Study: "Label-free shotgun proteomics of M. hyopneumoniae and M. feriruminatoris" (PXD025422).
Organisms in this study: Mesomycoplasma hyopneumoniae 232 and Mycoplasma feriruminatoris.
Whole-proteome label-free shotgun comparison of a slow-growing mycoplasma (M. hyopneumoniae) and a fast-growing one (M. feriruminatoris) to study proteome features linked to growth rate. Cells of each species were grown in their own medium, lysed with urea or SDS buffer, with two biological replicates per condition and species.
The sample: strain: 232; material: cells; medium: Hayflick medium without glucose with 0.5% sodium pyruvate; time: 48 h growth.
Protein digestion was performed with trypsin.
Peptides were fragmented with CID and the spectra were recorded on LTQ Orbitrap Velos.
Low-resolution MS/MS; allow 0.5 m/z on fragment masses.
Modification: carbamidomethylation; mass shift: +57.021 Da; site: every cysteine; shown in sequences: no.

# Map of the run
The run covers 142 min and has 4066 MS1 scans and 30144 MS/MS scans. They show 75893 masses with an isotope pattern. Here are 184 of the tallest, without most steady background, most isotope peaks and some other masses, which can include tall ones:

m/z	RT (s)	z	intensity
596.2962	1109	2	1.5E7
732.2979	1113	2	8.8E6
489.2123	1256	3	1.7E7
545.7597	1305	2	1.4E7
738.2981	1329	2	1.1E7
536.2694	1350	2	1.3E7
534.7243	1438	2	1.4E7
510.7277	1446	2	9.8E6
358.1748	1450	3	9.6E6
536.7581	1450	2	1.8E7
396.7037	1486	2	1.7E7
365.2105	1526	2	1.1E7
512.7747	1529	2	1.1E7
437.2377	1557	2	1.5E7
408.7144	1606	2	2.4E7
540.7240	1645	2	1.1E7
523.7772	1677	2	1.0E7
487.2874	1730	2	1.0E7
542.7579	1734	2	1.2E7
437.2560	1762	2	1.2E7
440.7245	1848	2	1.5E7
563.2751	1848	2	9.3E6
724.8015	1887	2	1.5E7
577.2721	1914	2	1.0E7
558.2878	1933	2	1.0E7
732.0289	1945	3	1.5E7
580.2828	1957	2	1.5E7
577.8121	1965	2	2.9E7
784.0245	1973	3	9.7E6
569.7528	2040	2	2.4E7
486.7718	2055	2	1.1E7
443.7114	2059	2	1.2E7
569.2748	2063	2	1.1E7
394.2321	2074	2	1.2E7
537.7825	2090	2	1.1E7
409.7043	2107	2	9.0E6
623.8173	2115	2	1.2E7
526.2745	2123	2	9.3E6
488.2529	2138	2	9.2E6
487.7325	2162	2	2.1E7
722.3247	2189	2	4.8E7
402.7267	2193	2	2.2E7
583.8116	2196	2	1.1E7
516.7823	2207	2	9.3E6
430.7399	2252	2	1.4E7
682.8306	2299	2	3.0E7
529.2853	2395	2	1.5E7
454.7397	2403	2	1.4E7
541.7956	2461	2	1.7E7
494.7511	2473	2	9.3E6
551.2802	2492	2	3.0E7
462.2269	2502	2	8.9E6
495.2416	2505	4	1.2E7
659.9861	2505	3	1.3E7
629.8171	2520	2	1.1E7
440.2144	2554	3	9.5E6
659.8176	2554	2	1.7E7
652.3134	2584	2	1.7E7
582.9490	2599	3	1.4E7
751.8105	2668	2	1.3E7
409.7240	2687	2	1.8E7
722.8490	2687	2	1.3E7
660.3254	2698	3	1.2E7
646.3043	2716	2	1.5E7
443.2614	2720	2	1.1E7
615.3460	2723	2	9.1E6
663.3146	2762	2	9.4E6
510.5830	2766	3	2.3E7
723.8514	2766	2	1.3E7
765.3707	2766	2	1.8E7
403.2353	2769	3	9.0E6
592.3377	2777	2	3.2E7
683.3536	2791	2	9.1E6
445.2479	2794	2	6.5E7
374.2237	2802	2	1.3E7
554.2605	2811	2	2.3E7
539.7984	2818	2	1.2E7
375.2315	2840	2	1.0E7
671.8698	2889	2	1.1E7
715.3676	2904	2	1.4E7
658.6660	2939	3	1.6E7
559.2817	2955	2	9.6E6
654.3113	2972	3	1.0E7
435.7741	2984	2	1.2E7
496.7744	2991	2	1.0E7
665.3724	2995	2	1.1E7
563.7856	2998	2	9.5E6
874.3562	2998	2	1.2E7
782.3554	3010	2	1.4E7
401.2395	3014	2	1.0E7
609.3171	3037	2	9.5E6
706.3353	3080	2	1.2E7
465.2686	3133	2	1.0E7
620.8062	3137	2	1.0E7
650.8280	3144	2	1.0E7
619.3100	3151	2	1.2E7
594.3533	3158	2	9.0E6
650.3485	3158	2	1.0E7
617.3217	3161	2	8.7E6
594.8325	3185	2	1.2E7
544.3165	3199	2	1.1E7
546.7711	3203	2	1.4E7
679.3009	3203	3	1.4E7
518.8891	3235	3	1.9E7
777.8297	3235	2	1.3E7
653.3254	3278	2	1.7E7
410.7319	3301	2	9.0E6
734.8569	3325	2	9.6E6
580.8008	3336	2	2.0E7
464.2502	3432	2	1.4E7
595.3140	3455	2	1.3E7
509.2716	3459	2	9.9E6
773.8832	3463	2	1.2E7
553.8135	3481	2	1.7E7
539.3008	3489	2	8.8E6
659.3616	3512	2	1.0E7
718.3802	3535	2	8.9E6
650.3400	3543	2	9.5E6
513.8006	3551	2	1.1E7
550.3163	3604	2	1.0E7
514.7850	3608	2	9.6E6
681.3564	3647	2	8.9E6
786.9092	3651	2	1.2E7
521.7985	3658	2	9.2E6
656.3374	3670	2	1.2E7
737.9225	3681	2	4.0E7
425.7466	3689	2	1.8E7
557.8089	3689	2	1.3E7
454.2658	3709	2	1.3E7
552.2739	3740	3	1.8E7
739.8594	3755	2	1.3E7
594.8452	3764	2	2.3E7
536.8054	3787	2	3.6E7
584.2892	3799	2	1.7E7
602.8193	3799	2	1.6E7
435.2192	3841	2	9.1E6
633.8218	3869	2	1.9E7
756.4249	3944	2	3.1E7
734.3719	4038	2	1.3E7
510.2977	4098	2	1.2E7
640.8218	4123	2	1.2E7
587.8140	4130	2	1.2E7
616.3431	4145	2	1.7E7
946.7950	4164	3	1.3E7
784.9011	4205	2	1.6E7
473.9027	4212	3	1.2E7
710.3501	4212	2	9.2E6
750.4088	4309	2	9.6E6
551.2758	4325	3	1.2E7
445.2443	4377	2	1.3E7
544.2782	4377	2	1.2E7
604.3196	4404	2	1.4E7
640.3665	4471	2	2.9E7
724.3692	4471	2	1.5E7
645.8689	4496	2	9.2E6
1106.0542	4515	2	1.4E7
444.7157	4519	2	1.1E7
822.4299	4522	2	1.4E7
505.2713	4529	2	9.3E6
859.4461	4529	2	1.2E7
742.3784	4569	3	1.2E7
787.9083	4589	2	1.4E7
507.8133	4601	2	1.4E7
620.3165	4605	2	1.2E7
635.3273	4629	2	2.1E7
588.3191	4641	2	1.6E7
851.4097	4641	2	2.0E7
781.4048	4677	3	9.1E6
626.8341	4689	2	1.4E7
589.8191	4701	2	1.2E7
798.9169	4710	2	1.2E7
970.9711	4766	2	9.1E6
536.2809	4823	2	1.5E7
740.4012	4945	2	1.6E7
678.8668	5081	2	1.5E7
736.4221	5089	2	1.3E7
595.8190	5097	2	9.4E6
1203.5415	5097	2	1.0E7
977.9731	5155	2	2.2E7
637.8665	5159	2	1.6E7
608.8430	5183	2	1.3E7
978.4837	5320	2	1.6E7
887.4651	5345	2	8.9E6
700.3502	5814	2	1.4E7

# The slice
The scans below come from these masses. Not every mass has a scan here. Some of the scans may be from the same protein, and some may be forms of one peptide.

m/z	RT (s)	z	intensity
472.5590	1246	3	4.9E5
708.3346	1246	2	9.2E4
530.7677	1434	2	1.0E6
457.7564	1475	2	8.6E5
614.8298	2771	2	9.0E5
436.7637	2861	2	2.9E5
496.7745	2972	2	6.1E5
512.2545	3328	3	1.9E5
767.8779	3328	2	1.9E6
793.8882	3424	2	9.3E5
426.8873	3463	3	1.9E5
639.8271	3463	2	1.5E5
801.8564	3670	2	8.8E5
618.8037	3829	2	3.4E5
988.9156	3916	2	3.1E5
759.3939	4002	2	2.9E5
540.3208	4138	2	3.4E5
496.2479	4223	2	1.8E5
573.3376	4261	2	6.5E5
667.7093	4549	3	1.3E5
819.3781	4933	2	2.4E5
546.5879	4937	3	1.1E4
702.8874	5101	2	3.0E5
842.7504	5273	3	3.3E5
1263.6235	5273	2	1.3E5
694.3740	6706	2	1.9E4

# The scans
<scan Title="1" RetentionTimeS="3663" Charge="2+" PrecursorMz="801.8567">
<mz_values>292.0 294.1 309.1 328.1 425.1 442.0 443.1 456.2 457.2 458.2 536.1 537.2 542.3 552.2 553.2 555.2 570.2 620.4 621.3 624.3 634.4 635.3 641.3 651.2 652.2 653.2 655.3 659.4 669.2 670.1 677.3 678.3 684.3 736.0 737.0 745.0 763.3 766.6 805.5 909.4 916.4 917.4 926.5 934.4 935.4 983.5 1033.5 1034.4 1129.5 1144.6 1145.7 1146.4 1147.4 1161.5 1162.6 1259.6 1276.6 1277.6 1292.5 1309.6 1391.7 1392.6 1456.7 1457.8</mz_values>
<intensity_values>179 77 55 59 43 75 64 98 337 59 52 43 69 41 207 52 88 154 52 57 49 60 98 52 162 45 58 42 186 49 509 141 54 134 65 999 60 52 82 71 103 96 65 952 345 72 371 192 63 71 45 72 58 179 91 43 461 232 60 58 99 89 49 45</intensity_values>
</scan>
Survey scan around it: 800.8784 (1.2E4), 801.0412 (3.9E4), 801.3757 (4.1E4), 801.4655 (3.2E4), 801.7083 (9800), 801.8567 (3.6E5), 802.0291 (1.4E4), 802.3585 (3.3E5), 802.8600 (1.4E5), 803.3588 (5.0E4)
Suggested sequence: NPDDQVEQGYYFK (firm, 99%)
Source protein: D-ribose-binding protein mutant (mhp145, Q601Q6, Mesomycoplasma hyopneumoniae)
Assigned peaks: y2 (294.1) | b3-H2O (309.1) | b4-NH3 (425.1) | y3 (457.2) | y3 M+1 (458.2) | a5 (542.3) | b5-H2O (552.2) | b5-NH3 (553.2) | b5 (570.2) | y4 (620.4) | y4 M+1 (621.3) | a6 (641.3) | b6-H2O (651.2) | b6-NH3 (652.2) | b6-NH3 M+1 (653.2) | b6 (669.2) | b6 M+1 (670.1) | y5 (677.3) | y5 M+1 (678.3) | y12-H2O²⁺ (736.0) | y12²⁺ (745.0) | y6 (805.5) | b8-NH3 (909.4) | y7-H2O (916.4) | b8 (926.5) | y7 (934.4) | y7 M+1 (935.4) | b9 (983.5) | y8 (1033.5) | y8 M+1 (1034.4) | b10-NH3 (1129.5) | y9-NH3 (1144.6) | y9-NH3 M+1 (1145.7) | b10 (1146.4) | b10 M+1 (1147.4) | y9 (1161.5) | y9 M+1 (1162.6) | y10-NH3 (1259.6) | y10 (1276.6) | y10 M+1 (1277.6) | b11-NH3 (1292.5) | b11 (1309.6) | y11 (1391.7) | y11 M+1 (1392.6) | b12 (1456.7) | b12 M+1 (1457.8)

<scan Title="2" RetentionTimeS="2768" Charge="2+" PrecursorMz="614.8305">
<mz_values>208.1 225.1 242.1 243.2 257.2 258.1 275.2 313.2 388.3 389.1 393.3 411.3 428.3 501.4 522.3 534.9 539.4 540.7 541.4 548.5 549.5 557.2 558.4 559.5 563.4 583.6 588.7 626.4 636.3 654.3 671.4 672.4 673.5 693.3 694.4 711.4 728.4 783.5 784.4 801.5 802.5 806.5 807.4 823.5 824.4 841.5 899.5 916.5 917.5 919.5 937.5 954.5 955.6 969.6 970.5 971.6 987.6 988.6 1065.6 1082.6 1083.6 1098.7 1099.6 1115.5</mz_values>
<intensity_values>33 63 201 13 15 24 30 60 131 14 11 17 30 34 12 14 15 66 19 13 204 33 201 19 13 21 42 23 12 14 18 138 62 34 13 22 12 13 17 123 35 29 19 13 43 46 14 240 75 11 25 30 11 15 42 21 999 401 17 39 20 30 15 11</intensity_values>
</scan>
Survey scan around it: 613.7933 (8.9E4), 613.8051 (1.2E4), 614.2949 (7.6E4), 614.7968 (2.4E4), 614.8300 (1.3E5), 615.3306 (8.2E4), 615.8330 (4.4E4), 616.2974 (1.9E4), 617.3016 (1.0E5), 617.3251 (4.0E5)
Suggested sequence: LQADENGILQK (firm, 99%)
Source protein: D-ribose-binding protein mutant (mhp145, Q601Q6, Mesomycoplasma hyopneumoniae)
Assigned peaks: b2-NH3 (225.1) | b2 (242.1) | y2-NH3 (258.1) | y2 (275.2) | b3 (313.2) | y3 (388.3) | y3 M+1 (389.1) | b4 (428.3) | y4 (501.4) | y10-H2O²⁺ (549.5) | b5 (557.2) | y5 (558.4) | y5 M+1 (559.5) | b6 (671.4) | y6 (672.4) | y6 M+1 (673.5) | b7-NH3 (711.4) | b7 (728.4) | y7 (801.5) | y7 M+1 (802.5) | b8-NH3 (824.4) | b8 (841.5) | y8 (916.5) | y8 M+1 (917.5) | b9-NH3 (937.5) | b9 (954.5) | b9 M+1 (955.6) | y9-NH3 (970.5) | y9-NH3 M+1 (971.6) | y9 (987.6) | y9 M+1 (988.6) | b10 (1082.6) | b10 M+1 (1083.6)

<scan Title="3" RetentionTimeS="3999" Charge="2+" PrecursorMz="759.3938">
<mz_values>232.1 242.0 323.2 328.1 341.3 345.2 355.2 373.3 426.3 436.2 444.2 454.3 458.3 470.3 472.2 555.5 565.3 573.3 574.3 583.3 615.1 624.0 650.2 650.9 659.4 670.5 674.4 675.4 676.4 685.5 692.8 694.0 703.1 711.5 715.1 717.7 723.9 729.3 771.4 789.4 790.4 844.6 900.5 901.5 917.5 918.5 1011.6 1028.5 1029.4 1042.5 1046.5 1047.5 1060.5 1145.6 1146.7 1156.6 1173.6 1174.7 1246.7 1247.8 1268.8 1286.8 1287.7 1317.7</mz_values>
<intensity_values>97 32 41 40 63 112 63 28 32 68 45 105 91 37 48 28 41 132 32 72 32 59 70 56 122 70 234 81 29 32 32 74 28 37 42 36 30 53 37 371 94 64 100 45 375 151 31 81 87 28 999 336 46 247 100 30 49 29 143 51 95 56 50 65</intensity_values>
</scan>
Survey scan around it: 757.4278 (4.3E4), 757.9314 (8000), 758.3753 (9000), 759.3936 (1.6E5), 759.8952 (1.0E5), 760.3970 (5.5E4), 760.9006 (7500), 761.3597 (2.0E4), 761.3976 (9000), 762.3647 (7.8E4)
Suggested sequence: LSATVEQDTDLLGR (firm, 99%)
Source protein: D-ribose-binding protein mutant (mhp145, Q601Q6, Mesomycoplasma hyopneumoniae)
Assigned peaks: y2 (232.1) | y3-NH3 (328.1) | y3 (345.2) | b4-H2O (355.2) | b4 (373.3) | a5 (444.2) | b5-H2O (454.3) | y4 (458.3) | b5 (472.2) | y5 or a6 (573.3) | b6-H2O (583.3) | y12²⁺ (659.4) | y6 (674.4) | y6 M+1 (675.4) | b7-H2O (711.5) | b7 (729.3) | y7-H2O (771.4) | y7 (789.4) | y7 M+1 (790.4) | y8-NH3 (900.5) | y8-NH3 M+1 (901.5) | y8 (917.5) | y8 M+1 (918.5) | y9-H2O (1028.5) | y9-NH3 (1029.4) | b10-H2O (1042.5) | y9 (1046.5) | y9 M+1 (1047.5) | b10 (1060.5) | y10 (1145.6) | y10 M+1 (1146.7) | b11-NH3 (1156.6) | b11 (1173.6) | b11 M+1 (1174.7) | y11 (1246.7) | y11 M+1 (1247.8) | b12-H2O (1268.8) | b12 (1286.8) | b12 M+1 (1287.7) | y12 (1317.7)

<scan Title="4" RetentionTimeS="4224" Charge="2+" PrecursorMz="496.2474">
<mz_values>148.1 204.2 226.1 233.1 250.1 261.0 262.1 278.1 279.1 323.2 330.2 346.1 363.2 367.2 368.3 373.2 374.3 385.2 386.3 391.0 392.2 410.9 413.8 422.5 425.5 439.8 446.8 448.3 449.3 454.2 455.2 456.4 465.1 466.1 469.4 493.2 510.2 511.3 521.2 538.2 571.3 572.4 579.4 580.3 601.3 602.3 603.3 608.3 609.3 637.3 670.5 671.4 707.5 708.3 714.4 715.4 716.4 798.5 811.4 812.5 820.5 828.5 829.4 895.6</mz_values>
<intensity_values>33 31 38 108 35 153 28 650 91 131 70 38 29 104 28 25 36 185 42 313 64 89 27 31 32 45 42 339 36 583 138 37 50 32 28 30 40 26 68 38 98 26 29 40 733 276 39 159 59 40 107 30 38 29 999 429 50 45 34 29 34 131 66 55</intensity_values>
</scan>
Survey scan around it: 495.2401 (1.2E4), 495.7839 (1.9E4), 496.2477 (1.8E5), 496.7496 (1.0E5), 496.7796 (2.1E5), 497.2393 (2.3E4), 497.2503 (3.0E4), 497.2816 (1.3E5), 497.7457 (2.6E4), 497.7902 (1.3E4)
Suggested sequence: YNLFSYGK (firm, 99%)
Source protein: D-ribose-binding protein mutant (mhp145, Q601Q6, Mesomycoplasma hyopneumoniae)
Assigned peaks: y2 (204.2) | a2 (250.1) | b2-NH3 (261.0) | b2 (278.1) | a3 (363.2) | y3 (367.2) | y3 M+1 (368.3) | b3-H2O (373.2) | b3-NH3 (374.3) | b3 (391.0) | b3 M+1 (392.2) | y4 (454.2) | y4 M+1 (455.2) | a4 (510.2) | b4-NH3 (521.2) | b4 (538.2) | y5 (601.3) | y5 M+1 (602.3) | b5-NH3 (608.3) | b5-NH3 M+1 (609.3) | y6 (714.4) | y6 M+1 (715.4) | y7-NH3 (811.4) | y7 (828.5) | y7 M+1 (829.4)

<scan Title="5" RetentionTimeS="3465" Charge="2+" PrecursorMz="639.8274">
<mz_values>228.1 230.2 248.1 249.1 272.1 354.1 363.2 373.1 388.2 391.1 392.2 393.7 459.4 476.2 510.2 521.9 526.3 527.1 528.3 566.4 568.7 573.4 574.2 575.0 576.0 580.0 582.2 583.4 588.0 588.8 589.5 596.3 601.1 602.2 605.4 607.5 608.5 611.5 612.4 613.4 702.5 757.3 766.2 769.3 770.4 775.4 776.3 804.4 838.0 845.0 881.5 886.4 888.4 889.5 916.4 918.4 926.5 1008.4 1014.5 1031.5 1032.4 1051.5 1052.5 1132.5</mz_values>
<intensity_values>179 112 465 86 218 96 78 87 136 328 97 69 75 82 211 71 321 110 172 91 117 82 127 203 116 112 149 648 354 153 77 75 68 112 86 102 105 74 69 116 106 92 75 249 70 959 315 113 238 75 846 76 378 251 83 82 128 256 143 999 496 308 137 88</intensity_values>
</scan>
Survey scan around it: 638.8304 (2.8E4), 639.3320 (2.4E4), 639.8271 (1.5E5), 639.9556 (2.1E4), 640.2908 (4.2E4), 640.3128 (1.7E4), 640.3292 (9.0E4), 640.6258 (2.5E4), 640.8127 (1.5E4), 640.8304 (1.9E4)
Suggested sequence: INYLHQFDTK (firm, 99%)
Source protein: Glutamyl-tRNA amidotransferase (FEF30_00465, A0ABD4SXN9, Mesomycoplasma hyopneumoniae)
Assigned peaks: b2 (228.1) | y2 (248.1) | b3-H2O (373.1) | y6²⁺ (388.2) | b3 (391.1) | b3 M+1 (392.2) | a4 (476.2) | y4 (510.2) | y8²⁺ (526.3) | y9²⁺ (583.4) | y6-H2O (757.3) | b6 (769.3) | b6 M+1 (770.4) | y6 (775.4) | y6 M+1 (776.3) | y7 (888.4) | y7 M+1 (889.5) | b7 (916.4) | b8-NH3 (1014.5) | b8 (1031.5) | b8 M+1 (1032.4) | y8 (1051.5) | y8 M+1 (1052.5) | b9 (1132.5)

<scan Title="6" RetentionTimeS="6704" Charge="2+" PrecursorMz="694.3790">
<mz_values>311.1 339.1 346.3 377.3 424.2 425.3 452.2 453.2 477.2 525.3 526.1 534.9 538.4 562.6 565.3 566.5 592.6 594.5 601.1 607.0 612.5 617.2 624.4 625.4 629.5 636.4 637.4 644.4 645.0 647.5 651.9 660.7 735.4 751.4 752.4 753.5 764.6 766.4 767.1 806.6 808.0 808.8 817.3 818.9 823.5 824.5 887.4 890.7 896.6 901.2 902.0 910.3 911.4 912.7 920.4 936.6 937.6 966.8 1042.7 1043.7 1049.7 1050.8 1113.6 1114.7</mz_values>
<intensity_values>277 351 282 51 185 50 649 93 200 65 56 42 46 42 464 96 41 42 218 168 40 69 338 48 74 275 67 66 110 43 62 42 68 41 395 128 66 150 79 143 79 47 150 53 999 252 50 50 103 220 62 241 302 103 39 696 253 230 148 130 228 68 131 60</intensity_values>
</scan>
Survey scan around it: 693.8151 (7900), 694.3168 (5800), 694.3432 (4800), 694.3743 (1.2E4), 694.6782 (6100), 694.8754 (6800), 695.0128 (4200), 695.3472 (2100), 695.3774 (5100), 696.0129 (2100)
Suggested sequence: [Gln->pyro-Glu]-QAGVILAQFMAQK (good, 90%)
Source protein: D-ribose-binding protein mutant (mhp145, Q601Q6, Mesomycoplasma hyopneumoniae)
Assigned peaks: a4 (311.1) | b4 (339.1) | y3 (346.3) | a5 (424.2) | b5 (452.2) | b5 M+1 (453.2) | y4 (477.2) | y9²⁺ (525.3) | b6 (565.3) | b6 M+1 (566.5) | y5 (624.4) | y5 M+1 (625.4) | b7 (636.4) | b7 M+1 (637.4) | y6-NH3 (735.4) | y6 (752.4) | y6 M+1 (753.5) | b8 (764.6) | y7 (823.5) | y7 M+1 (824.5) | b9 (911.4) | y8 (936.6) | y8 M+1 (937.6) | b10 (1042.7) | y9 (1049.7) | y9 M+1 (1050.8) | b11 (1113.6) | b11 M+1 (1114.7)

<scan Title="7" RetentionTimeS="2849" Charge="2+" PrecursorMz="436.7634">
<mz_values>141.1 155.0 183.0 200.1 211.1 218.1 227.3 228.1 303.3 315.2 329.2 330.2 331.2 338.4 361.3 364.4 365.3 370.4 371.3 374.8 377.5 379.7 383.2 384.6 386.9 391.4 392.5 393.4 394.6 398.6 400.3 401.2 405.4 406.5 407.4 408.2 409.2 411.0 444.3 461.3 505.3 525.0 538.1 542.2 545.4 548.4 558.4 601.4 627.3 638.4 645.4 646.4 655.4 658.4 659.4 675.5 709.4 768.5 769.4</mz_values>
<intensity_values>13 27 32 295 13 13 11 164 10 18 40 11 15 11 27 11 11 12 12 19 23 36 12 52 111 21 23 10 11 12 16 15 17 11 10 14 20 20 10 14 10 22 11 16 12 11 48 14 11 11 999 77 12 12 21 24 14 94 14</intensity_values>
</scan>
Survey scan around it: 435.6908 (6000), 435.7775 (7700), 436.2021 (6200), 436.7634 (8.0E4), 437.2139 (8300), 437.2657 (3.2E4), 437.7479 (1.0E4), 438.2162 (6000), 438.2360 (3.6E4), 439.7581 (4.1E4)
Suggested sequence: NISNIIAK (firm, 99%)
Source protein: D-ribose-binding protein mutant (mhp145, Q601Q6, Mesomycoplasma hyopneumoniae)
Assigned peaks: a2 or y2-H2O (200.1) | b2 (228.1) | y7²⁺ (379.7) | y5 (558.4) | y6 (645.4) | y6 M+1 (646.4)

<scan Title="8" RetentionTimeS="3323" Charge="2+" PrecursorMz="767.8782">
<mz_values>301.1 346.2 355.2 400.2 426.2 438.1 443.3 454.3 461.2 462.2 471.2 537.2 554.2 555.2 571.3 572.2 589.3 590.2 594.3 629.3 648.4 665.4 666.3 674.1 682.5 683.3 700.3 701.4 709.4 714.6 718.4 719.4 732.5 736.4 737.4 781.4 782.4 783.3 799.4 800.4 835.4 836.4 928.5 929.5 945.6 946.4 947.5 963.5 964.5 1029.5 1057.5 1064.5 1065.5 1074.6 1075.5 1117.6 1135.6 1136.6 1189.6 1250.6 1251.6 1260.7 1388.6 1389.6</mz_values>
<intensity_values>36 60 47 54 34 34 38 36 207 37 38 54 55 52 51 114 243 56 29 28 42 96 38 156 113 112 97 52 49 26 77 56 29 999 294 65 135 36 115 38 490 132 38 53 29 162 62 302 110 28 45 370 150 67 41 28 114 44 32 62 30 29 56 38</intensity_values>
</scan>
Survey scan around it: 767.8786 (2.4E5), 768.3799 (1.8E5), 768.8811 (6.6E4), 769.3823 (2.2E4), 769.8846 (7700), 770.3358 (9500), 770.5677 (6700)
Suggested sequence: VANDATQVFQDAQK (firm, 99%)
Source protein: D-ribose-binding protein mutant (mhp145, Q601Q6, Mesomycoplasma hyopneumoniae)
Assigned peaks: y3 (346.2) | b4 (400.2) | b5-NH3 (454.3) | y4 (461.2) | y4 M+1 (462.2) | b5 (471.2) | b6-H2O (554.2) | y5-H2O (571.3) | b6 (572.2) | y5 (589.3) | y5 M+1 (590.2) | y12-H2O²⁺ (674.1) | b7 (700.3) | b7 M+1 (701.4) | y6 (736.4) | y6 M+1 (737.4) | b8-H2O (781.4) | b8-NH3 (782.4) | b8-NH3 M+1 (783.3) | b8 (799.4) | b8 M+1 (800.4) | y7 (835.4) | y7 M+1 (836.4) | b9-H2O (928.5) | b9-NH3 (929.5) | y8-H2O (945.6) | b9 (946.4) | b9 M+1 (947.5) | y8 (963.5) | y8 M+1 (964.5) | b10-NH3 (1057.5) | y9 (1064.5) | y9 M+1 (1065.5) | b10 (1074.6) | b10 M+1 (1075.5) | y10-H2O (1117.6) | y10 (1135.6) | y10 M+1 (1136.6) | b11 (1189.6) | y11 (1250.6) | y11 M+1 (1251.6) | b12 (1260.7) | b13 (1388.6) | b13 M+1 (1389.6)

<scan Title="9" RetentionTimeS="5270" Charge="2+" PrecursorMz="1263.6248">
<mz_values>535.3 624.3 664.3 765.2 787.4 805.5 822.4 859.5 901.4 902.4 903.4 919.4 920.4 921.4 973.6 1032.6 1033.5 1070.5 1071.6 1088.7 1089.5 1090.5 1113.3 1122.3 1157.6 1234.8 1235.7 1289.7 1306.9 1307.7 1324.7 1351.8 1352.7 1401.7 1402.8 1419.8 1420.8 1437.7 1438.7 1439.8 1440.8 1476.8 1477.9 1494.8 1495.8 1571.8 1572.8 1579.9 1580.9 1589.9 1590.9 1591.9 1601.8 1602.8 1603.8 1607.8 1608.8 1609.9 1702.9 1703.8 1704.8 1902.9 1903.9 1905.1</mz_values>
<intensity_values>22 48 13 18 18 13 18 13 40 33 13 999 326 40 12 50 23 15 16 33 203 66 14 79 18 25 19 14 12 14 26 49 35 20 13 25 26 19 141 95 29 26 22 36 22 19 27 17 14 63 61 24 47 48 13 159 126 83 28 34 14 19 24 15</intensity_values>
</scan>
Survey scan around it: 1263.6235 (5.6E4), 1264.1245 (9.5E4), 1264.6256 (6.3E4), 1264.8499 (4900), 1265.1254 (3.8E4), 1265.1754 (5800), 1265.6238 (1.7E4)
Suggested sequence: IGLPQDSLTYSVYGIPGTESGESR (firm, 99%)
Source protein: D-ribose-binding protein mutant (mhp145, Q601Q6, Mesomycoplasma hyopneumoniae)
Assigned peaks: y5 (535.3) | b6 (624.3) | y6 (664.3) | y8 (822.4) | y9-H2O (901.4) | y9 (919.4) | y9 M+1 (920.4) | y10 (1032.6) | y10 M+1 (1033.5) | b10-H2O (1070.5) | b10 (1088.7) | y11 (1089.5) | y11 M+1 (1090.5) | y21²⁺ (1122.3) | b11-H2O (1157.6) | y13 (1351.8) | y13 M+1 (1352.7) | b13-H2O (1419.8) | b13 (1437.7) | y14 (1438.7) | y14 M+1 (1439.8) | b14-H2O (1476.8) | b14 (1494.8) | b14 M+1 (1495.8) | b15-H2O (1589.9) | y15 (1601.8) | y15 M+1 (1602.8) | b15 (1607.8) | b15 M+1 (1608.8) | y16 (1702.9) | y16 M+1 (1703.8)

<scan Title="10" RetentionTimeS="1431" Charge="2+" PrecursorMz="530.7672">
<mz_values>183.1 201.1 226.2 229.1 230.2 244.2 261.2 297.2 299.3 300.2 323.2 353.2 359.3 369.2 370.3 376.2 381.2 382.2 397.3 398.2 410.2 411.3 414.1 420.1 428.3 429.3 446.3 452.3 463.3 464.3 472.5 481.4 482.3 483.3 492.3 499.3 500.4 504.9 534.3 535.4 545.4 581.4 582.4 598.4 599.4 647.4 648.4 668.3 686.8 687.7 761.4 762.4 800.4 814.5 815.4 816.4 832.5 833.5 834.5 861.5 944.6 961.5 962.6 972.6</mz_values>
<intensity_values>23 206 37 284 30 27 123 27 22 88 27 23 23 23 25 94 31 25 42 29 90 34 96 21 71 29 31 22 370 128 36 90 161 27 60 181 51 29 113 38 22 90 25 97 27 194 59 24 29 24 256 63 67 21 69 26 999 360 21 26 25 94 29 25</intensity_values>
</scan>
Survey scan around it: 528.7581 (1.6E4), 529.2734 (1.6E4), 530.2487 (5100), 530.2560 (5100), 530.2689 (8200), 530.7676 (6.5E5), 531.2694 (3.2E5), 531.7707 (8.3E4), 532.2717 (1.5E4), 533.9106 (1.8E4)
Suggested sequence: VEANIASDNK (firm, 99%)
Source protein: D-ribose-binding protein mutant (mhp145, Q601Q6, Mesomycoplasma hyopneumoniae)
Assigned peaks: a2 (201.1) | b2 (229.1) | y2-NH3 (244.2) | y2 (261.2) | b3 (300.2) | y3-NH3 (359.3) | y3 (376.2) | b4-NH3 (397.3) | b4 (414.1) | y4-NH3 (446.3) | y4 (463.3) | y4 M+1 (464.3) | y9²⁺ (481.4) | a5 (499.3) | y5 (534.3) | y5 M+1 (535.4) | b6-NH3 (581.4) | b6-NH3 M+1 (582.4) | b6 (598.4) | b6 M+1 (599.4) | y6 (647.4) | y6 M+1 (648.4) | b7-NH3 (668.3) | y7 (761.4) | y7 M+1 (762.4) | b8 (800.4) | y8-H2O (814.5) | y8-NH3 (815.4) | y8-NH3 M+1 (816.4) | y8 (832.5) | y8 M+1 (833.5) | y9 (961.5) | y9 M+1 (962.6)

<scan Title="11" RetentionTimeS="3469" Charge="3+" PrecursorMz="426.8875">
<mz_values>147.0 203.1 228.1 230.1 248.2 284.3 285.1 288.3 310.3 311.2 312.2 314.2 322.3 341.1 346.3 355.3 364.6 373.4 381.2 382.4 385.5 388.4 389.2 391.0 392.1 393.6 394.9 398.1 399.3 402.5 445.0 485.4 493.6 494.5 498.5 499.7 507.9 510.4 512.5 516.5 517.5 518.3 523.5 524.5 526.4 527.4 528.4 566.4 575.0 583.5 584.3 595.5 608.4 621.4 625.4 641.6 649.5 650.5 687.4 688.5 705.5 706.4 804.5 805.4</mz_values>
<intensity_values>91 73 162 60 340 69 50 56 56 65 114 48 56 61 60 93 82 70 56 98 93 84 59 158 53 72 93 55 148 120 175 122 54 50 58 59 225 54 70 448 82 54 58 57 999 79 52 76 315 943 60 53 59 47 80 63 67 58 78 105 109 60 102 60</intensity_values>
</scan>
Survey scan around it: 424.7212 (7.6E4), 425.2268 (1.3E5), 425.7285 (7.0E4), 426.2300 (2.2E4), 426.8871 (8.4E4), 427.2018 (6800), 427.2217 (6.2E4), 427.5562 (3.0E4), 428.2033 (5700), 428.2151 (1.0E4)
The same neutral mass as scan 5, at another charge and at about the same time. The peaks in common include that scan's b2, b3, y2, y6²⁺, y8²⁺ and y9²⁺.
Suggested sequence: INYLHQFDTK (firm, 99%)
Source protein: Glutamyl-tRNA amidotransferase (FEF30_00465, A0ABD4SXN9, Mesomycoplasma hyopneumoniae)
Assigned peaks: y1 (147.0) | b2 (228.1) | y2-H2O (230.1) | y2 (248.2) | b5-H2O²⁺ (312.2) | b6²⁺ (385.5) | y6²⁺ (388.4) | b3 (391.0) | b3 M+1 (392.1) | y7²⁺ (445.0) | b8²⁺ (516.5) | y8²⁺ (526.4) | y9²⁺ (583.5)

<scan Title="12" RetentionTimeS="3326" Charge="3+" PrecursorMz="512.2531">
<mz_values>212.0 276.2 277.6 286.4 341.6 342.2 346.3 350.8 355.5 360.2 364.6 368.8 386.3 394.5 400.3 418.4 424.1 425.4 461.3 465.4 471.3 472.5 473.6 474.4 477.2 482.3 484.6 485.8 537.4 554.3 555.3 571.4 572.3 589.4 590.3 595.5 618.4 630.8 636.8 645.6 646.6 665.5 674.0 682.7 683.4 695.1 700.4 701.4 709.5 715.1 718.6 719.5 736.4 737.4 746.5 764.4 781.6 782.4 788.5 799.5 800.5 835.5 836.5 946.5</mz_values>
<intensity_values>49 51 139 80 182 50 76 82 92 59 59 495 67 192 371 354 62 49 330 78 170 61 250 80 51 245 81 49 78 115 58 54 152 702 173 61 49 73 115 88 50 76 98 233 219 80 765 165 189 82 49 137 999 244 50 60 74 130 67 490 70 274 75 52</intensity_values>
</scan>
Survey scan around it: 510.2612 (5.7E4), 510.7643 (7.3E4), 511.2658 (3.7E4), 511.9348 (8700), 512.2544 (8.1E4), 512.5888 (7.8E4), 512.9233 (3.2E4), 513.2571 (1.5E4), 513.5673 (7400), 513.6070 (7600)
The same neutral mass as scan 8, in a different charge state and at about the same time. The peaks in common include scan 8's b7, b8, b9, y3, y4, y5, y6 and y7.
Suggested sequence: VANDATQVFQDAQK (firm, 99%)
Source protein: D-ribose-binding protein mutant (mhp145, Q601Q6, Mesomycoplasma hyopneumoniae)
Assigned peaks: y3 (346.3) | b7²⁺ (350.8) | y6²⁺ (368.8) | b8²⁺ or b4 (400.3) | y7²⁺ (418.4) | y4 (461.3) | b5 (471.3) | b5 M+1 (472.5) | y8²⁺ (482.3) | b6-H2O (554.3) | y5-H2O (571.4) | b6 (572.3) | y5 (589.4) | y5 M+1 (590.3) | b11²⁺ (595.5) | y12-H2O²⁺ (674.0) | b13²⁺ (695.1) | b7 (700.4) | b7 M+1 (701.4) | y13-H2O²⁺ (709.5) | y13²⁺ (718.6) | y6 (736.4) | y6 M+1 (737.4) | b8-NH3 (782.4) | b8 (799.5) | b8 M+1 (800.5) | y7 (835.5) | y7 M+1 (836.5) | b9 (946.5)

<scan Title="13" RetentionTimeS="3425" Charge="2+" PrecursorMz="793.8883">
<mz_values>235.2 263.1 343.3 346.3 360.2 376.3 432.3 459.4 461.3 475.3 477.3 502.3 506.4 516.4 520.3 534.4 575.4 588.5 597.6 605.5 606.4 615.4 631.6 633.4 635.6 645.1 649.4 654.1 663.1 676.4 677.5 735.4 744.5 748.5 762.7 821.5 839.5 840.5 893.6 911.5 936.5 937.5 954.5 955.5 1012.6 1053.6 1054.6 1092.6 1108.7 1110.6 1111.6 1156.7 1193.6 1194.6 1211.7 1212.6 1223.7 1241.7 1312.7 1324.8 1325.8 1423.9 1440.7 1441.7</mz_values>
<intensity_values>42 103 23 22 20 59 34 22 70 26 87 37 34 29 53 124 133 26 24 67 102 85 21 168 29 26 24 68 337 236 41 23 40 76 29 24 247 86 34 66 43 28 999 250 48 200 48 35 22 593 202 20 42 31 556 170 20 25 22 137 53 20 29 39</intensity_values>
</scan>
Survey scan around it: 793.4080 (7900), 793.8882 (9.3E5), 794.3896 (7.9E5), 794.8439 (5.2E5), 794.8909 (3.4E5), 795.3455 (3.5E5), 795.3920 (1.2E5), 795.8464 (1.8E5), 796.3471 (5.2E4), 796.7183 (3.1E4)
Suggested sequence: VYITGVDYTNDAQK (firm, 99%)
Source protein: D-ribose-binding protein mutant (mhp145, Q601Q6, Mesomycoplasma hyopneumoniae)
Assigned peaks: a2 (235.2) | b2 (263.1) | y3 (346.3) | b3 (376.3) | b4-H2O (459.4) | y4 (461.3) | b4 (477.3) | a5 (506.4) | b5-H2O (516.4) | b5 (534.4) | y5 (575.4) | a6 (605.5) | y11²⁺ (606.4) | b6-H2O (615.4) | b6 (633.4) | y12²⁺ (663.1) | y6 (676.4) | y6 M+1 (677.5) | y13²⁺ (744.5) | b7 (748.5) | y7-H2O (821.5) | y7 (839.5) | y7 M+1 (840.5) | b8-H2O (893.6) | b8 (911.5) | y8-H2O (936.5) | y8 (954.5) | y8 M+1 (955.5) | b9 (1012.6) | y9 (1053.6) | y9 M+1 (1054.6) | y10-H2O (1092.6) | b10-H2O (1108.7) | y10 (1110.6) | y10 M+1 (1111.6) | y11-H2O (1193.6) | y11 (1211.7) | y11 M+1 (1212.6) | b11-H2O (1223.7) | b11 (1241.7) | b12 (1312.7) | y12 (1324.8) | y12 M+1 (1325.8) | b13 (1440.7)

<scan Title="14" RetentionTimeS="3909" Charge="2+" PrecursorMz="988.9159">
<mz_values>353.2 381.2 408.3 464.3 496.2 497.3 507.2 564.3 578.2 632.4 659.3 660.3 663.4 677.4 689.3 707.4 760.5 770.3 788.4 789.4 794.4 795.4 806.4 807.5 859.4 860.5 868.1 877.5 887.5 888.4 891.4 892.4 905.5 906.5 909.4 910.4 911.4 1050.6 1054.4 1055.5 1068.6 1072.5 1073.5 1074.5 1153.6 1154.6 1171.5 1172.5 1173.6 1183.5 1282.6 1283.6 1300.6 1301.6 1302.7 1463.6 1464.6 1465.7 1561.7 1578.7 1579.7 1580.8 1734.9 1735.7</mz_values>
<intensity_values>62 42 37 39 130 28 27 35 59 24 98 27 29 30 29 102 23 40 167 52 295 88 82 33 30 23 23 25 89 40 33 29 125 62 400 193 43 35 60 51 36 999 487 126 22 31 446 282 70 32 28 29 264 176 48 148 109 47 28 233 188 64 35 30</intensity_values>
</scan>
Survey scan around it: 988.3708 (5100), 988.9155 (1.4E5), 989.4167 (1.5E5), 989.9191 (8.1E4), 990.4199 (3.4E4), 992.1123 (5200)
Suggested sequence: ELGVDYEVYDSENDSDK (firm, 99%)
Source protein: D-ribose-binding protein mutant (mhp145, Q601Q6, Mesomycoplasma hyopneumoniae)
Assigned peaks: b4-H2O (381.2) | y4 (464.3) | b5-H2O (496.2) | y5 (578.2) | b6-H2O (659.3) | b6 (677.4) | y6-H2O (689.3) | y6 (707.4) | b7-H2O (788.4) | b7-H2O M+1 (789.4) | y7 (794.4) | y7 M+1 (795.4) | b7 (806.4) | b7 M+1 (807.5) | y15²⁺ (868.1) | a8 (877.5) | b8-H2O (887.5) | b8-H2O M+1 (888.4) | y8-H2O (891.4) | b8 (905.5) | b8 M+1 (906.5) | y8 (909.4) | y8 M+1 (910.4) | b9-H2O (1050.6) | y9-H2O (1054.4) | b9 (1068.6) | y9 (1072.5) | y9 M+1 (1073.5) | y10-H2O (1153.6) | y10-NH3 (1154.6) | y10 (1171.5) | y10 M+1 (1172.5) | b10 (1183.5) | y11-H2O (1282.6) | y11-NH3 (1283.6) | y11 (1300.6) | y11 M+1 (1301.6) | y12 (1463.6) | y12 M+1 (1464.6) | y13 (1578.7) | y13 M+1 (1579.7) | y15 (1734.9) | y15 M+1 (1735.7)

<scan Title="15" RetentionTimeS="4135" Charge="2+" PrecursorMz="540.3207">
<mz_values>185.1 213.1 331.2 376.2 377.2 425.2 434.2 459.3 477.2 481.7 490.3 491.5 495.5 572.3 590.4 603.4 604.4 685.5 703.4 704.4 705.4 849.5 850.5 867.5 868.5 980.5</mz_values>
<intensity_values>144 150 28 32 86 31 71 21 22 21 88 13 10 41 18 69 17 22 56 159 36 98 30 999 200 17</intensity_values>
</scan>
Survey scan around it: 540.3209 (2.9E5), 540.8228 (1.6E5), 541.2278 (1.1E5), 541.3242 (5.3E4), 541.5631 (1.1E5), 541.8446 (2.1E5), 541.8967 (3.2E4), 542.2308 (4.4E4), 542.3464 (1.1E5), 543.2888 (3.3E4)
Suggested sequence: VIYTILTEK (firm, 99%)
Source protein: Glutamyl-tRNA amidotransferase (FEF30_00465, A0ABD4SXN9, Mesomycoplasma hyopneumoniae)
Assigned peaks: a2 (185.1) | b2 (213.1) | b3 (376.2) | y3 (377.2) | y7-H2O²⁺ (425.2) | y7²⁺ (434.2) | b4-H2O (459.3) | b4 (477.2) | y8-H2O²⁺ (481.7) | y4 (490.3) | y4 M+1 (491.5) | b5-H2O (572.3) | b5 (590.4) | y5 (603.4) | y5 M+1 (604.4) | b6-H2O (685.5) | b6 (703.4) | y6 (704.4) | y6 M+1 (705.4) | y7-H2O (849.5) | y7 (867.5) | y7 M+1 (868.5) | y8 (980.5)

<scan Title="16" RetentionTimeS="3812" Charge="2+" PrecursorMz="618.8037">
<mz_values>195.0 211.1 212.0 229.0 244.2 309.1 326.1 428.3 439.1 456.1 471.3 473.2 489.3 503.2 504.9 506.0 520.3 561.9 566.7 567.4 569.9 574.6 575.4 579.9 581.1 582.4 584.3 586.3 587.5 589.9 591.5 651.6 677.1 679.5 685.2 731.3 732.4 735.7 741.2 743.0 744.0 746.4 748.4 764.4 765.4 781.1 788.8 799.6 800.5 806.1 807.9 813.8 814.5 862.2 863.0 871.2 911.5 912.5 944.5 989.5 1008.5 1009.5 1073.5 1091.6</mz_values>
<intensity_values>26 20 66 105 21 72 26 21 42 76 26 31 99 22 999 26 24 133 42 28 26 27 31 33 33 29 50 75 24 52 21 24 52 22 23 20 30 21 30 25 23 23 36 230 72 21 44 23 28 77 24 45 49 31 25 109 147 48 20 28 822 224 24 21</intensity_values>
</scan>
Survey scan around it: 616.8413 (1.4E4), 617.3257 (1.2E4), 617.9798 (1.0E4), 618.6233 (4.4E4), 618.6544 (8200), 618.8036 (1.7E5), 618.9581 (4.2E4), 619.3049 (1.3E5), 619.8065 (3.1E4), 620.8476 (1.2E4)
Suggested sequence: NNPFFQNVEK (firm, 98%)
Source protein: D-ribose-binding protein mutant (mhp145, Q601Q6, Mesomycoplasma hyopneumoniae)
Assigned peaks: b2-H2O (211.1) | b2-NH3 (212.0) | b2 (229.0) | b3-NH3 (309.1) | b3 (326.1) | y4-H2O (471.3) | b4 (473.2) | y4 (489.3) | y8²⁺ (504.9) | y9²⁺ (561.9) | b6-NH3 (731.3) | y6-H2O (746.4) | b6 (748.4) | y6 (764.4) | y6 M+1 (765.4) | y7 (911.5) | y7 M+1 (912.5) | y8 (1008.5) | y8 M+1 (1009.5) | b9-NH3 (1073.5)

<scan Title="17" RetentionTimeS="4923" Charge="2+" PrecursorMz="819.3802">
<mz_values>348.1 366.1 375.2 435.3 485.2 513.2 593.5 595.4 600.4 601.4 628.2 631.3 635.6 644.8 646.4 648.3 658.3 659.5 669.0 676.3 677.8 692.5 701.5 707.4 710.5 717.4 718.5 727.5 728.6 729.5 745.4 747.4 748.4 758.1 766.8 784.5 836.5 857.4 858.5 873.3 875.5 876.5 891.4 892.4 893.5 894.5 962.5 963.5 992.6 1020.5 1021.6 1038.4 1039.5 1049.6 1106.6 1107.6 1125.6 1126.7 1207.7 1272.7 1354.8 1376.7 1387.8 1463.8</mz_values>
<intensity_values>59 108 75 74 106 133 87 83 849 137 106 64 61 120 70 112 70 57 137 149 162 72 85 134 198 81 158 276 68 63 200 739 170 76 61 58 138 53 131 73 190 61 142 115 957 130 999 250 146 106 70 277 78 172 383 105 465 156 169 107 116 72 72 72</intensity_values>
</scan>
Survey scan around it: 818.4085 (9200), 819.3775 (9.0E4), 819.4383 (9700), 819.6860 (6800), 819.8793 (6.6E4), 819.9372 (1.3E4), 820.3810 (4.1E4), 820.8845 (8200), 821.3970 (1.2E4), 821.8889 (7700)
Suggested sequence: YSDFYSQFPQLDK (firm, 99%)
Source protein: D-ribose-binding protein mutant (mhp145, Q601Q6, Mesomycoplasma hyopneumoniae)
Assigned peaks: b3-H2O (348.1) | b3 (366.1) | y3 (375.2) | a4 (485.2) | b4 (513.2) | y5 (600.4) | y5 M+1 (601.4) | a5 (648.3) | b5-H2O (658.3) | b5 (676.3) | b6-H2O (745.4) | y6 (747.4) | y6 M+1 (748.4) | y7-H2O (857.4) | y7-NH3 (858.5) | b7-H2O (873.3) | y7 (875.5) | y7 M+1 (876.5) | b7 (891.4) | y8 (962.5) | y8 M+1 (963.5) | b8-H2O (1020.5) | b8 (1038.4) | b8 M+1 (1039.5) | y9 (1125.6) | y9 M+1 (1126.7) | y10 (1272.7) | b11 (1376.7) | y11 (1387.8)

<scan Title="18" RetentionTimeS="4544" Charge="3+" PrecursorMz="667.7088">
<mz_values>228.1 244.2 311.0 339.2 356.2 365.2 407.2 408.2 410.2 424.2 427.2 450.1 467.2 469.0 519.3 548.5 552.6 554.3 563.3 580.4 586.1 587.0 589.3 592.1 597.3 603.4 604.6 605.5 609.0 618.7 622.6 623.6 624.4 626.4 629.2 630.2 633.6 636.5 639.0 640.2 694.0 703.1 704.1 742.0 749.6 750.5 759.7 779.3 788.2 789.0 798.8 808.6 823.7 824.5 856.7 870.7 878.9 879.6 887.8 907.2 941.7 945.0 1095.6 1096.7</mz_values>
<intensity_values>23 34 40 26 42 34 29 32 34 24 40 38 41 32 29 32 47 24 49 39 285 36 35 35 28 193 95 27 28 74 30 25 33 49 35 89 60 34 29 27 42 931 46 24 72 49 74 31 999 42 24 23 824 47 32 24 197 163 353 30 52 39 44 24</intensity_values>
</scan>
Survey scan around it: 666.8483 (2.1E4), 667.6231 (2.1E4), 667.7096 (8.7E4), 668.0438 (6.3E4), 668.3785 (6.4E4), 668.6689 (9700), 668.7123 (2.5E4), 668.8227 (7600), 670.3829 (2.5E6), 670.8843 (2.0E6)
Suggested sequence: LNQAGIPVIATDHLLNSPK (firm, 99%)
Source protein: D-ribose-binding protein mutant (mhp145, Q601Q6, Mesomycoplasma hyopneumoniae)
Assigned peaks: b2 (228.1) | y2 (244.2) | b3 (356.2) | b4-NH3 (410.2) | b5-NH3 (467.2) | y10²⁺ (548.5) | b6-NH3 (580.4) | y17-H2O³⁺ (586.1) | y18³⁺ (630.2) | y13²⁺ (703.1) | y14²⁺ (759.7) | y15²⁺ (788.2) | y7 (808.6) | y16²⁺ (823.7) | b17²⁺ (879.6) | y17²⁺ (887.8) | y10 (1095.6) | y10 M+1 (1096.7)

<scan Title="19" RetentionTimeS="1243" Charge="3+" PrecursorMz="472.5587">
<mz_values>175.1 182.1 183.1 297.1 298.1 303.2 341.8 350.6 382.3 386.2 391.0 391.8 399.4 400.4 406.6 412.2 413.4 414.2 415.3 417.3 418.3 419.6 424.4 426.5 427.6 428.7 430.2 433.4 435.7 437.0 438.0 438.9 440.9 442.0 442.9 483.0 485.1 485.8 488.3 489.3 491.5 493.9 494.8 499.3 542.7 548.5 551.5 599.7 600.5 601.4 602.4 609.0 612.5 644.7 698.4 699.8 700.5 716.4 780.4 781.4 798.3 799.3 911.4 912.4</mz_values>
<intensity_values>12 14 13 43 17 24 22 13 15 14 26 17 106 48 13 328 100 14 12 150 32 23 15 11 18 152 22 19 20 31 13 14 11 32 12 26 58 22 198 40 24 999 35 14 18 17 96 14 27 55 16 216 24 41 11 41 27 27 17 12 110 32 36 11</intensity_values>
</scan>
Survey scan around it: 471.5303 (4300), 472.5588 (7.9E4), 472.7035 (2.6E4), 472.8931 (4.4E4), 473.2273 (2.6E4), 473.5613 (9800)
Suggested sequence: QADDNRDLANQR (firm, 99%)
Source protein: D-ribose-binding protein mutant (mhp145, Q601Q6, Mesomycoplasma hyopneumoniae)
Assigned peaks: b3-H2O (297.1) | y2 (303.2) | b6-H2O²⁺ (341.8) | b7-H2O²⁺ (399.4) | b4-H2O (412.2) | y3 (417.3) | y3 M+1 (418.3) | b4 (430.2) | y7²⁺ (437.0) | y4 (488.3) | y4 M+1 (489.3) | y8²⁺ (493.9) | y9²⁺ (551.5) | y5 (601.4) | y5 M+1 (602.4) | y10²⁺ (609.0) | b6 (700.5) | y6 (716.4) | b7-NH3 (798.3) | b7-NH3 M+1 (799.3) | b8-NH3 (911.4) | b8-NH3 M+1 (912.4)

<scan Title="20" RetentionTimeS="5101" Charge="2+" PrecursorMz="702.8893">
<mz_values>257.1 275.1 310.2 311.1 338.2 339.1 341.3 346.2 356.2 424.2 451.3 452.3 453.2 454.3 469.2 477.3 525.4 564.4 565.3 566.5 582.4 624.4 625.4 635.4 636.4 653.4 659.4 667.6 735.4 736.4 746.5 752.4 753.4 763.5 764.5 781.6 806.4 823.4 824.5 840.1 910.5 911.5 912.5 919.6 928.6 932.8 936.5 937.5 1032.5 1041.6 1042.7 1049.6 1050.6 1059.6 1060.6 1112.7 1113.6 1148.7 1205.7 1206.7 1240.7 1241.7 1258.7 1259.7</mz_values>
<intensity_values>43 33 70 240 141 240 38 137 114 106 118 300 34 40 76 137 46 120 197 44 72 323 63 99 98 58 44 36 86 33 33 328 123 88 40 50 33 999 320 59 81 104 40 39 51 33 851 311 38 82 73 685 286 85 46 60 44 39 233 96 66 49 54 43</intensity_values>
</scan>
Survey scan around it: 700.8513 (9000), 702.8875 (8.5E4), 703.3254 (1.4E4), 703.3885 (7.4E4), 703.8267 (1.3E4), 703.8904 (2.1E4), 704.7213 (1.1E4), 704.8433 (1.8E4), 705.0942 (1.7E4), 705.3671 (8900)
Relative to scan 6, the neutral mass is about 17.02 Da heavier. Shared peaks include that scan's y3, y4, y5, y6, y7, y8, y9 and y9²⁺. Shifted by that mass: that scan's b4 to 356.2, b5 to 469.2, b6 to 582.4, b7 to 653.4, b8 to 781.6.
Suggested sequence: QAGVILAQFMAQK (firm, 99%)
Source protein: D-ribose-binding protein mutant (mhp145, Q601Q6, Mesomycoplasma hyopneumoniae)
Assigned peaks: b3 (257.1) | y2 (275.1) | b4-H2O (338.2) | b4-NH3 (339.1) | y3 (346.2) | b4 (356.2) | b5-H2O (451.3) | b5-NH3 (452.3) | b5-NH3 M+1 (453.2) | b5 (469.2) | y4 (477.3) | y9²⁺ (525.4) | b6-H2O (564.4) | b6-NH3 (565.3) | b6-NH3 M+1 (566.5) | b6 (582.4) | y5 (624.4) | y5 M+1 (625.4) | b7-H2O (635.4) | b7 (653.4) | y6-NH3 (735.4) | y6-NH3 M+1 (736.4) | y6 (752.4) | y6 M+1 (753.4) | b8-H2O (763.5) | b8 (781.6) | y7-NH3 (806.4) | y7 (823.4) | y7 M+1 (824.5) | b9-H2O (910.5) | b9-NH3 (911.5) | b9-NH3 M+1 (912.5) | y8-NH3 (919.6) | b9 (928.6) | y8 (936.5) | y8 M+1 (937.5) | y9-NH3 (1032.5) | b10-H2O (1041.6) | y9 (1049.6) | y9 M+1 (1050.6) | b10 (1059.6) | b10 M+1 (1060.6) | b11-H2O (1112.7) | y10 (1148.7) | y11 (1205.7) | y11 M+1 (1206.7) | b12-H2O (1240.7) | b12 (1258.7)

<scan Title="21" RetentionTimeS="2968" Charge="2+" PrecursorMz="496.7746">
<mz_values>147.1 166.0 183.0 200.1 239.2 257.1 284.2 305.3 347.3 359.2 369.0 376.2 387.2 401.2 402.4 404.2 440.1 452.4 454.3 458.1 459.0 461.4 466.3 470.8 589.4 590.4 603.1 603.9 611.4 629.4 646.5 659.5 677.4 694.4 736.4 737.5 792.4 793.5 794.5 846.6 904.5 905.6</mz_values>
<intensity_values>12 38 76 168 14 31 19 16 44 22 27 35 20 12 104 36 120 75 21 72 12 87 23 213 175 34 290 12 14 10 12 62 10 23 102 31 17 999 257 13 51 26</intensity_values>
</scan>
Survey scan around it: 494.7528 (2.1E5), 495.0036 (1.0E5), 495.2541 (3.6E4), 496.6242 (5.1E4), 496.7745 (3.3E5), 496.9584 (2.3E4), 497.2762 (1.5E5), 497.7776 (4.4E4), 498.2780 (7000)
Suggested sequence: AQGFIETVK (firm, 99%)
Source protein: D-ribose-binding protein mutant (mhp145, Q601Q6, Mesomycoplasma hyopneumoniae)
Assigned peaks: b2-NH3 (183.0) | b2 (200.1) | b3-H2O (239.2) | b3 (257.1) | y3 (347.3) | a4 (376.2) | b4-NH3 (387.2) | b4 (404.2) | y8-H2O²⁺ (452.4) | y8²⁺ (461.4) | y5 (589.4) | y5 M+1 (590.4) | b6-NH3 (629.4) | y6 (736.4) | y6 M+1 (737.5) | y7 (793.5) | y7 M+1 (794.5) | y8-NH3 (904.5) | y8-NH3 M+1 (905.6)

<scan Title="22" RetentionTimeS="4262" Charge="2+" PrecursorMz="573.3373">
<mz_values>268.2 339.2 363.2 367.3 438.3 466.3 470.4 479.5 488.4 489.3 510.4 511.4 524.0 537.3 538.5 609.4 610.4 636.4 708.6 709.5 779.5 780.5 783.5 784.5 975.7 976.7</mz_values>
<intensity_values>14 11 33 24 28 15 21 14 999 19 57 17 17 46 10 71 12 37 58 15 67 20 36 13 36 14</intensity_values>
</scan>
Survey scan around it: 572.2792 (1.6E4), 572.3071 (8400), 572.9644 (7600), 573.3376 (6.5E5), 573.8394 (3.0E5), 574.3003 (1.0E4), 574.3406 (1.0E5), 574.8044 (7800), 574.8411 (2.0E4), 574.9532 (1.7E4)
Suggested sequence: VAPVAVVFSTR (firm, 99%)
Source protein: D-ribose-binding protein mutant (mhp145, Q601Q6, Mesomycoplasma hyopneumoniae)
Assigned peaks: b3 (268.2) | y3 (363.2) | b4 (367.3) | b5 (438.3) | y9²⁺ (488.4) | y4 (510.4) | y4 M+1 (511.4) | b6 (537.3) | b6 M+1 (538.5) | y5 (609.4) | y5 M+1 (610.4) | b7 (636.4) | y6 (708.6) | y6 M+1 (709.5) | y7 (779.5) | y7 M+1 (780.5) | b8 (783.5) | b8 M+1 (784.5) | y9 (975.7) | y9 M+1 (976.7)

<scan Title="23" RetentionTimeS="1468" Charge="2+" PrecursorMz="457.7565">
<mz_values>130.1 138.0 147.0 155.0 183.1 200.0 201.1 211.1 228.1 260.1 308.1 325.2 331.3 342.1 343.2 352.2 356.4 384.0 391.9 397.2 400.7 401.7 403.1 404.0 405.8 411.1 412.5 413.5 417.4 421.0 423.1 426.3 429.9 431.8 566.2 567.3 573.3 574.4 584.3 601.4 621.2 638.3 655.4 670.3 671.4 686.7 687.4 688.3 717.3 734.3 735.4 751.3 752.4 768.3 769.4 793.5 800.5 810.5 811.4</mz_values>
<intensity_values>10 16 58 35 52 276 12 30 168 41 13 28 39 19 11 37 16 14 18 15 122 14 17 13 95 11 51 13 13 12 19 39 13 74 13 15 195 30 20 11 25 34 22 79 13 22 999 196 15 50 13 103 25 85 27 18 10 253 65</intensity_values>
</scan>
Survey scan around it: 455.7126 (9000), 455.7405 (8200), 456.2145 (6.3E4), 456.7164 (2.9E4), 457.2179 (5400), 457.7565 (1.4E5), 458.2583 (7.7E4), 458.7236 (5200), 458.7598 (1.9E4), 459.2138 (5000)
Suggested sequence: NLNNQAIK (firm, 99%)
Source protein: D-ribose-binding protein mutant (mhp145, Q601Q6, Mesomycoplasma hyopneumoniae)
Assigned peaks: y1 (147.0) | a2 (200.0) | b2-NH3 (211.1) | b2 (228.1) | y2 (260.1) | b3-NH3 (325.2) | y3 (331.3) | y7²⁺ (400.7) | y5 (573.3) | y5 M+1 (574.4) | b6-NH3 (638.3) | b6 (655.4) | y6-NH3 (670.3) | y6-NH3 M+1 (671.4) | y6 (687.4) | y6 M+1 (688.3) | b7-NH3 (751.3) | b7-NH3 M+1 (752.4) | b7 (768.3) | b7 M+1 (769.4)

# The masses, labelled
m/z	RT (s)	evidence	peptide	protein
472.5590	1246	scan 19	QADDNRDLANQR	mhp145
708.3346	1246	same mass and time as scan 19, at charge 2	QADDNRDLANQR	mhp145
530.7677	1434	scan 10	VEANIASDNK	mhp145
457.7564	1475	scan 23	NLNNQAIK	mhp145
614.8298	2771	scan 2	LQADENGILQK	mhp145
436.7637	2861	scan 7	NISNIIAK	mhp145
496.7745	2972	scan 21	AQGFIETVK	mhp145
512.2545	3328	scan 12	VANDATQVFQDAQK	mhp145
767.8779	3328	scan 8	VANDATQVFQDAQK	mhp145
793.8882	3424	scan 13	VYITGVDYTNDAQK	mhp145
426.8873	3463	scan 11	INYLHQFDTK	Glutamyl-tRNA amidotransferase (A0ABD4SXN9)
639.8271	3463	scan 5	INYLHQFDTK	Glutamyl-tRNA amidotransferase (A0ABD4SXN9)
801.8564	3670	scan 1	NPDDQVEQGYYFK	mhp145
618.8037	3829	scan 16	NNPFFQNVEK	mhp145
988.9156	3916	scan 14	ELGVDYEVYDSENDSDK	mhp145
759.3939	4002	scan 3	LSATVEQDTDLLGR	mhp145
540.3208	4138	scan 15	VIYTILTEK	Glutamyl-tRNA amidotransferase (A0ABD4SXN9)
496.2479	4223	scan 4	YNLFSYGK	mhp145
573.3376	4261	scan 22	VAPVAVVFSTR	mhp145
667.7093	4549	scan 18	LNQAGIPVIATDHLLNSPK	mhp145
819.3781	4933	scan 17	YSDFYSQFPQLDK	mhp145
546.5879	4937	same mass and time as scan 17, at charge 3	YSDFYSQFPQLDK	mhp145
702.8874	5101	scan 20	QAGVILAQFMAQK	mhp145
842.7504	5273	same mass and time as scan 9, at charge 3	IGLPQDSLTYSVYGIPGTESGESR	mhp145
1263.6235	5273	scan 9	IGLPQDSLTYSVYGIPGTESGESR	mhp145
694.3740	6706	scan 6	[Gln->pyro-Glu]-QAGVILAQFMAQK	mhp145

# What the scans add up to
- Scans 1, 2, 3, 4, 6, 7, 8, 9, 10, 12, 13, 14, 16, 17, 18, 19, 20, 21, 22 and 23: 18 peptides of D-ribose-binding protein mutant (mhp145, Q601Q6, Mesomycoplasma hyopneumoniae). These scans cover residues 39-59, 67-83, 87-94, 116-134, 142-213, 228-253, 293-306, 313-326, 345-357, 360-372 and 389-399 of its 401 residues.
- Scans 5, 11 and 15: 2 peptides of Glutamyl-tRNA amidotransferase (FEF30_00465, A0ABD4SXN9, Mesomycoplasma hyopneumoniae). These scans cover residues 34-42 and 49-58 of its 110 residues.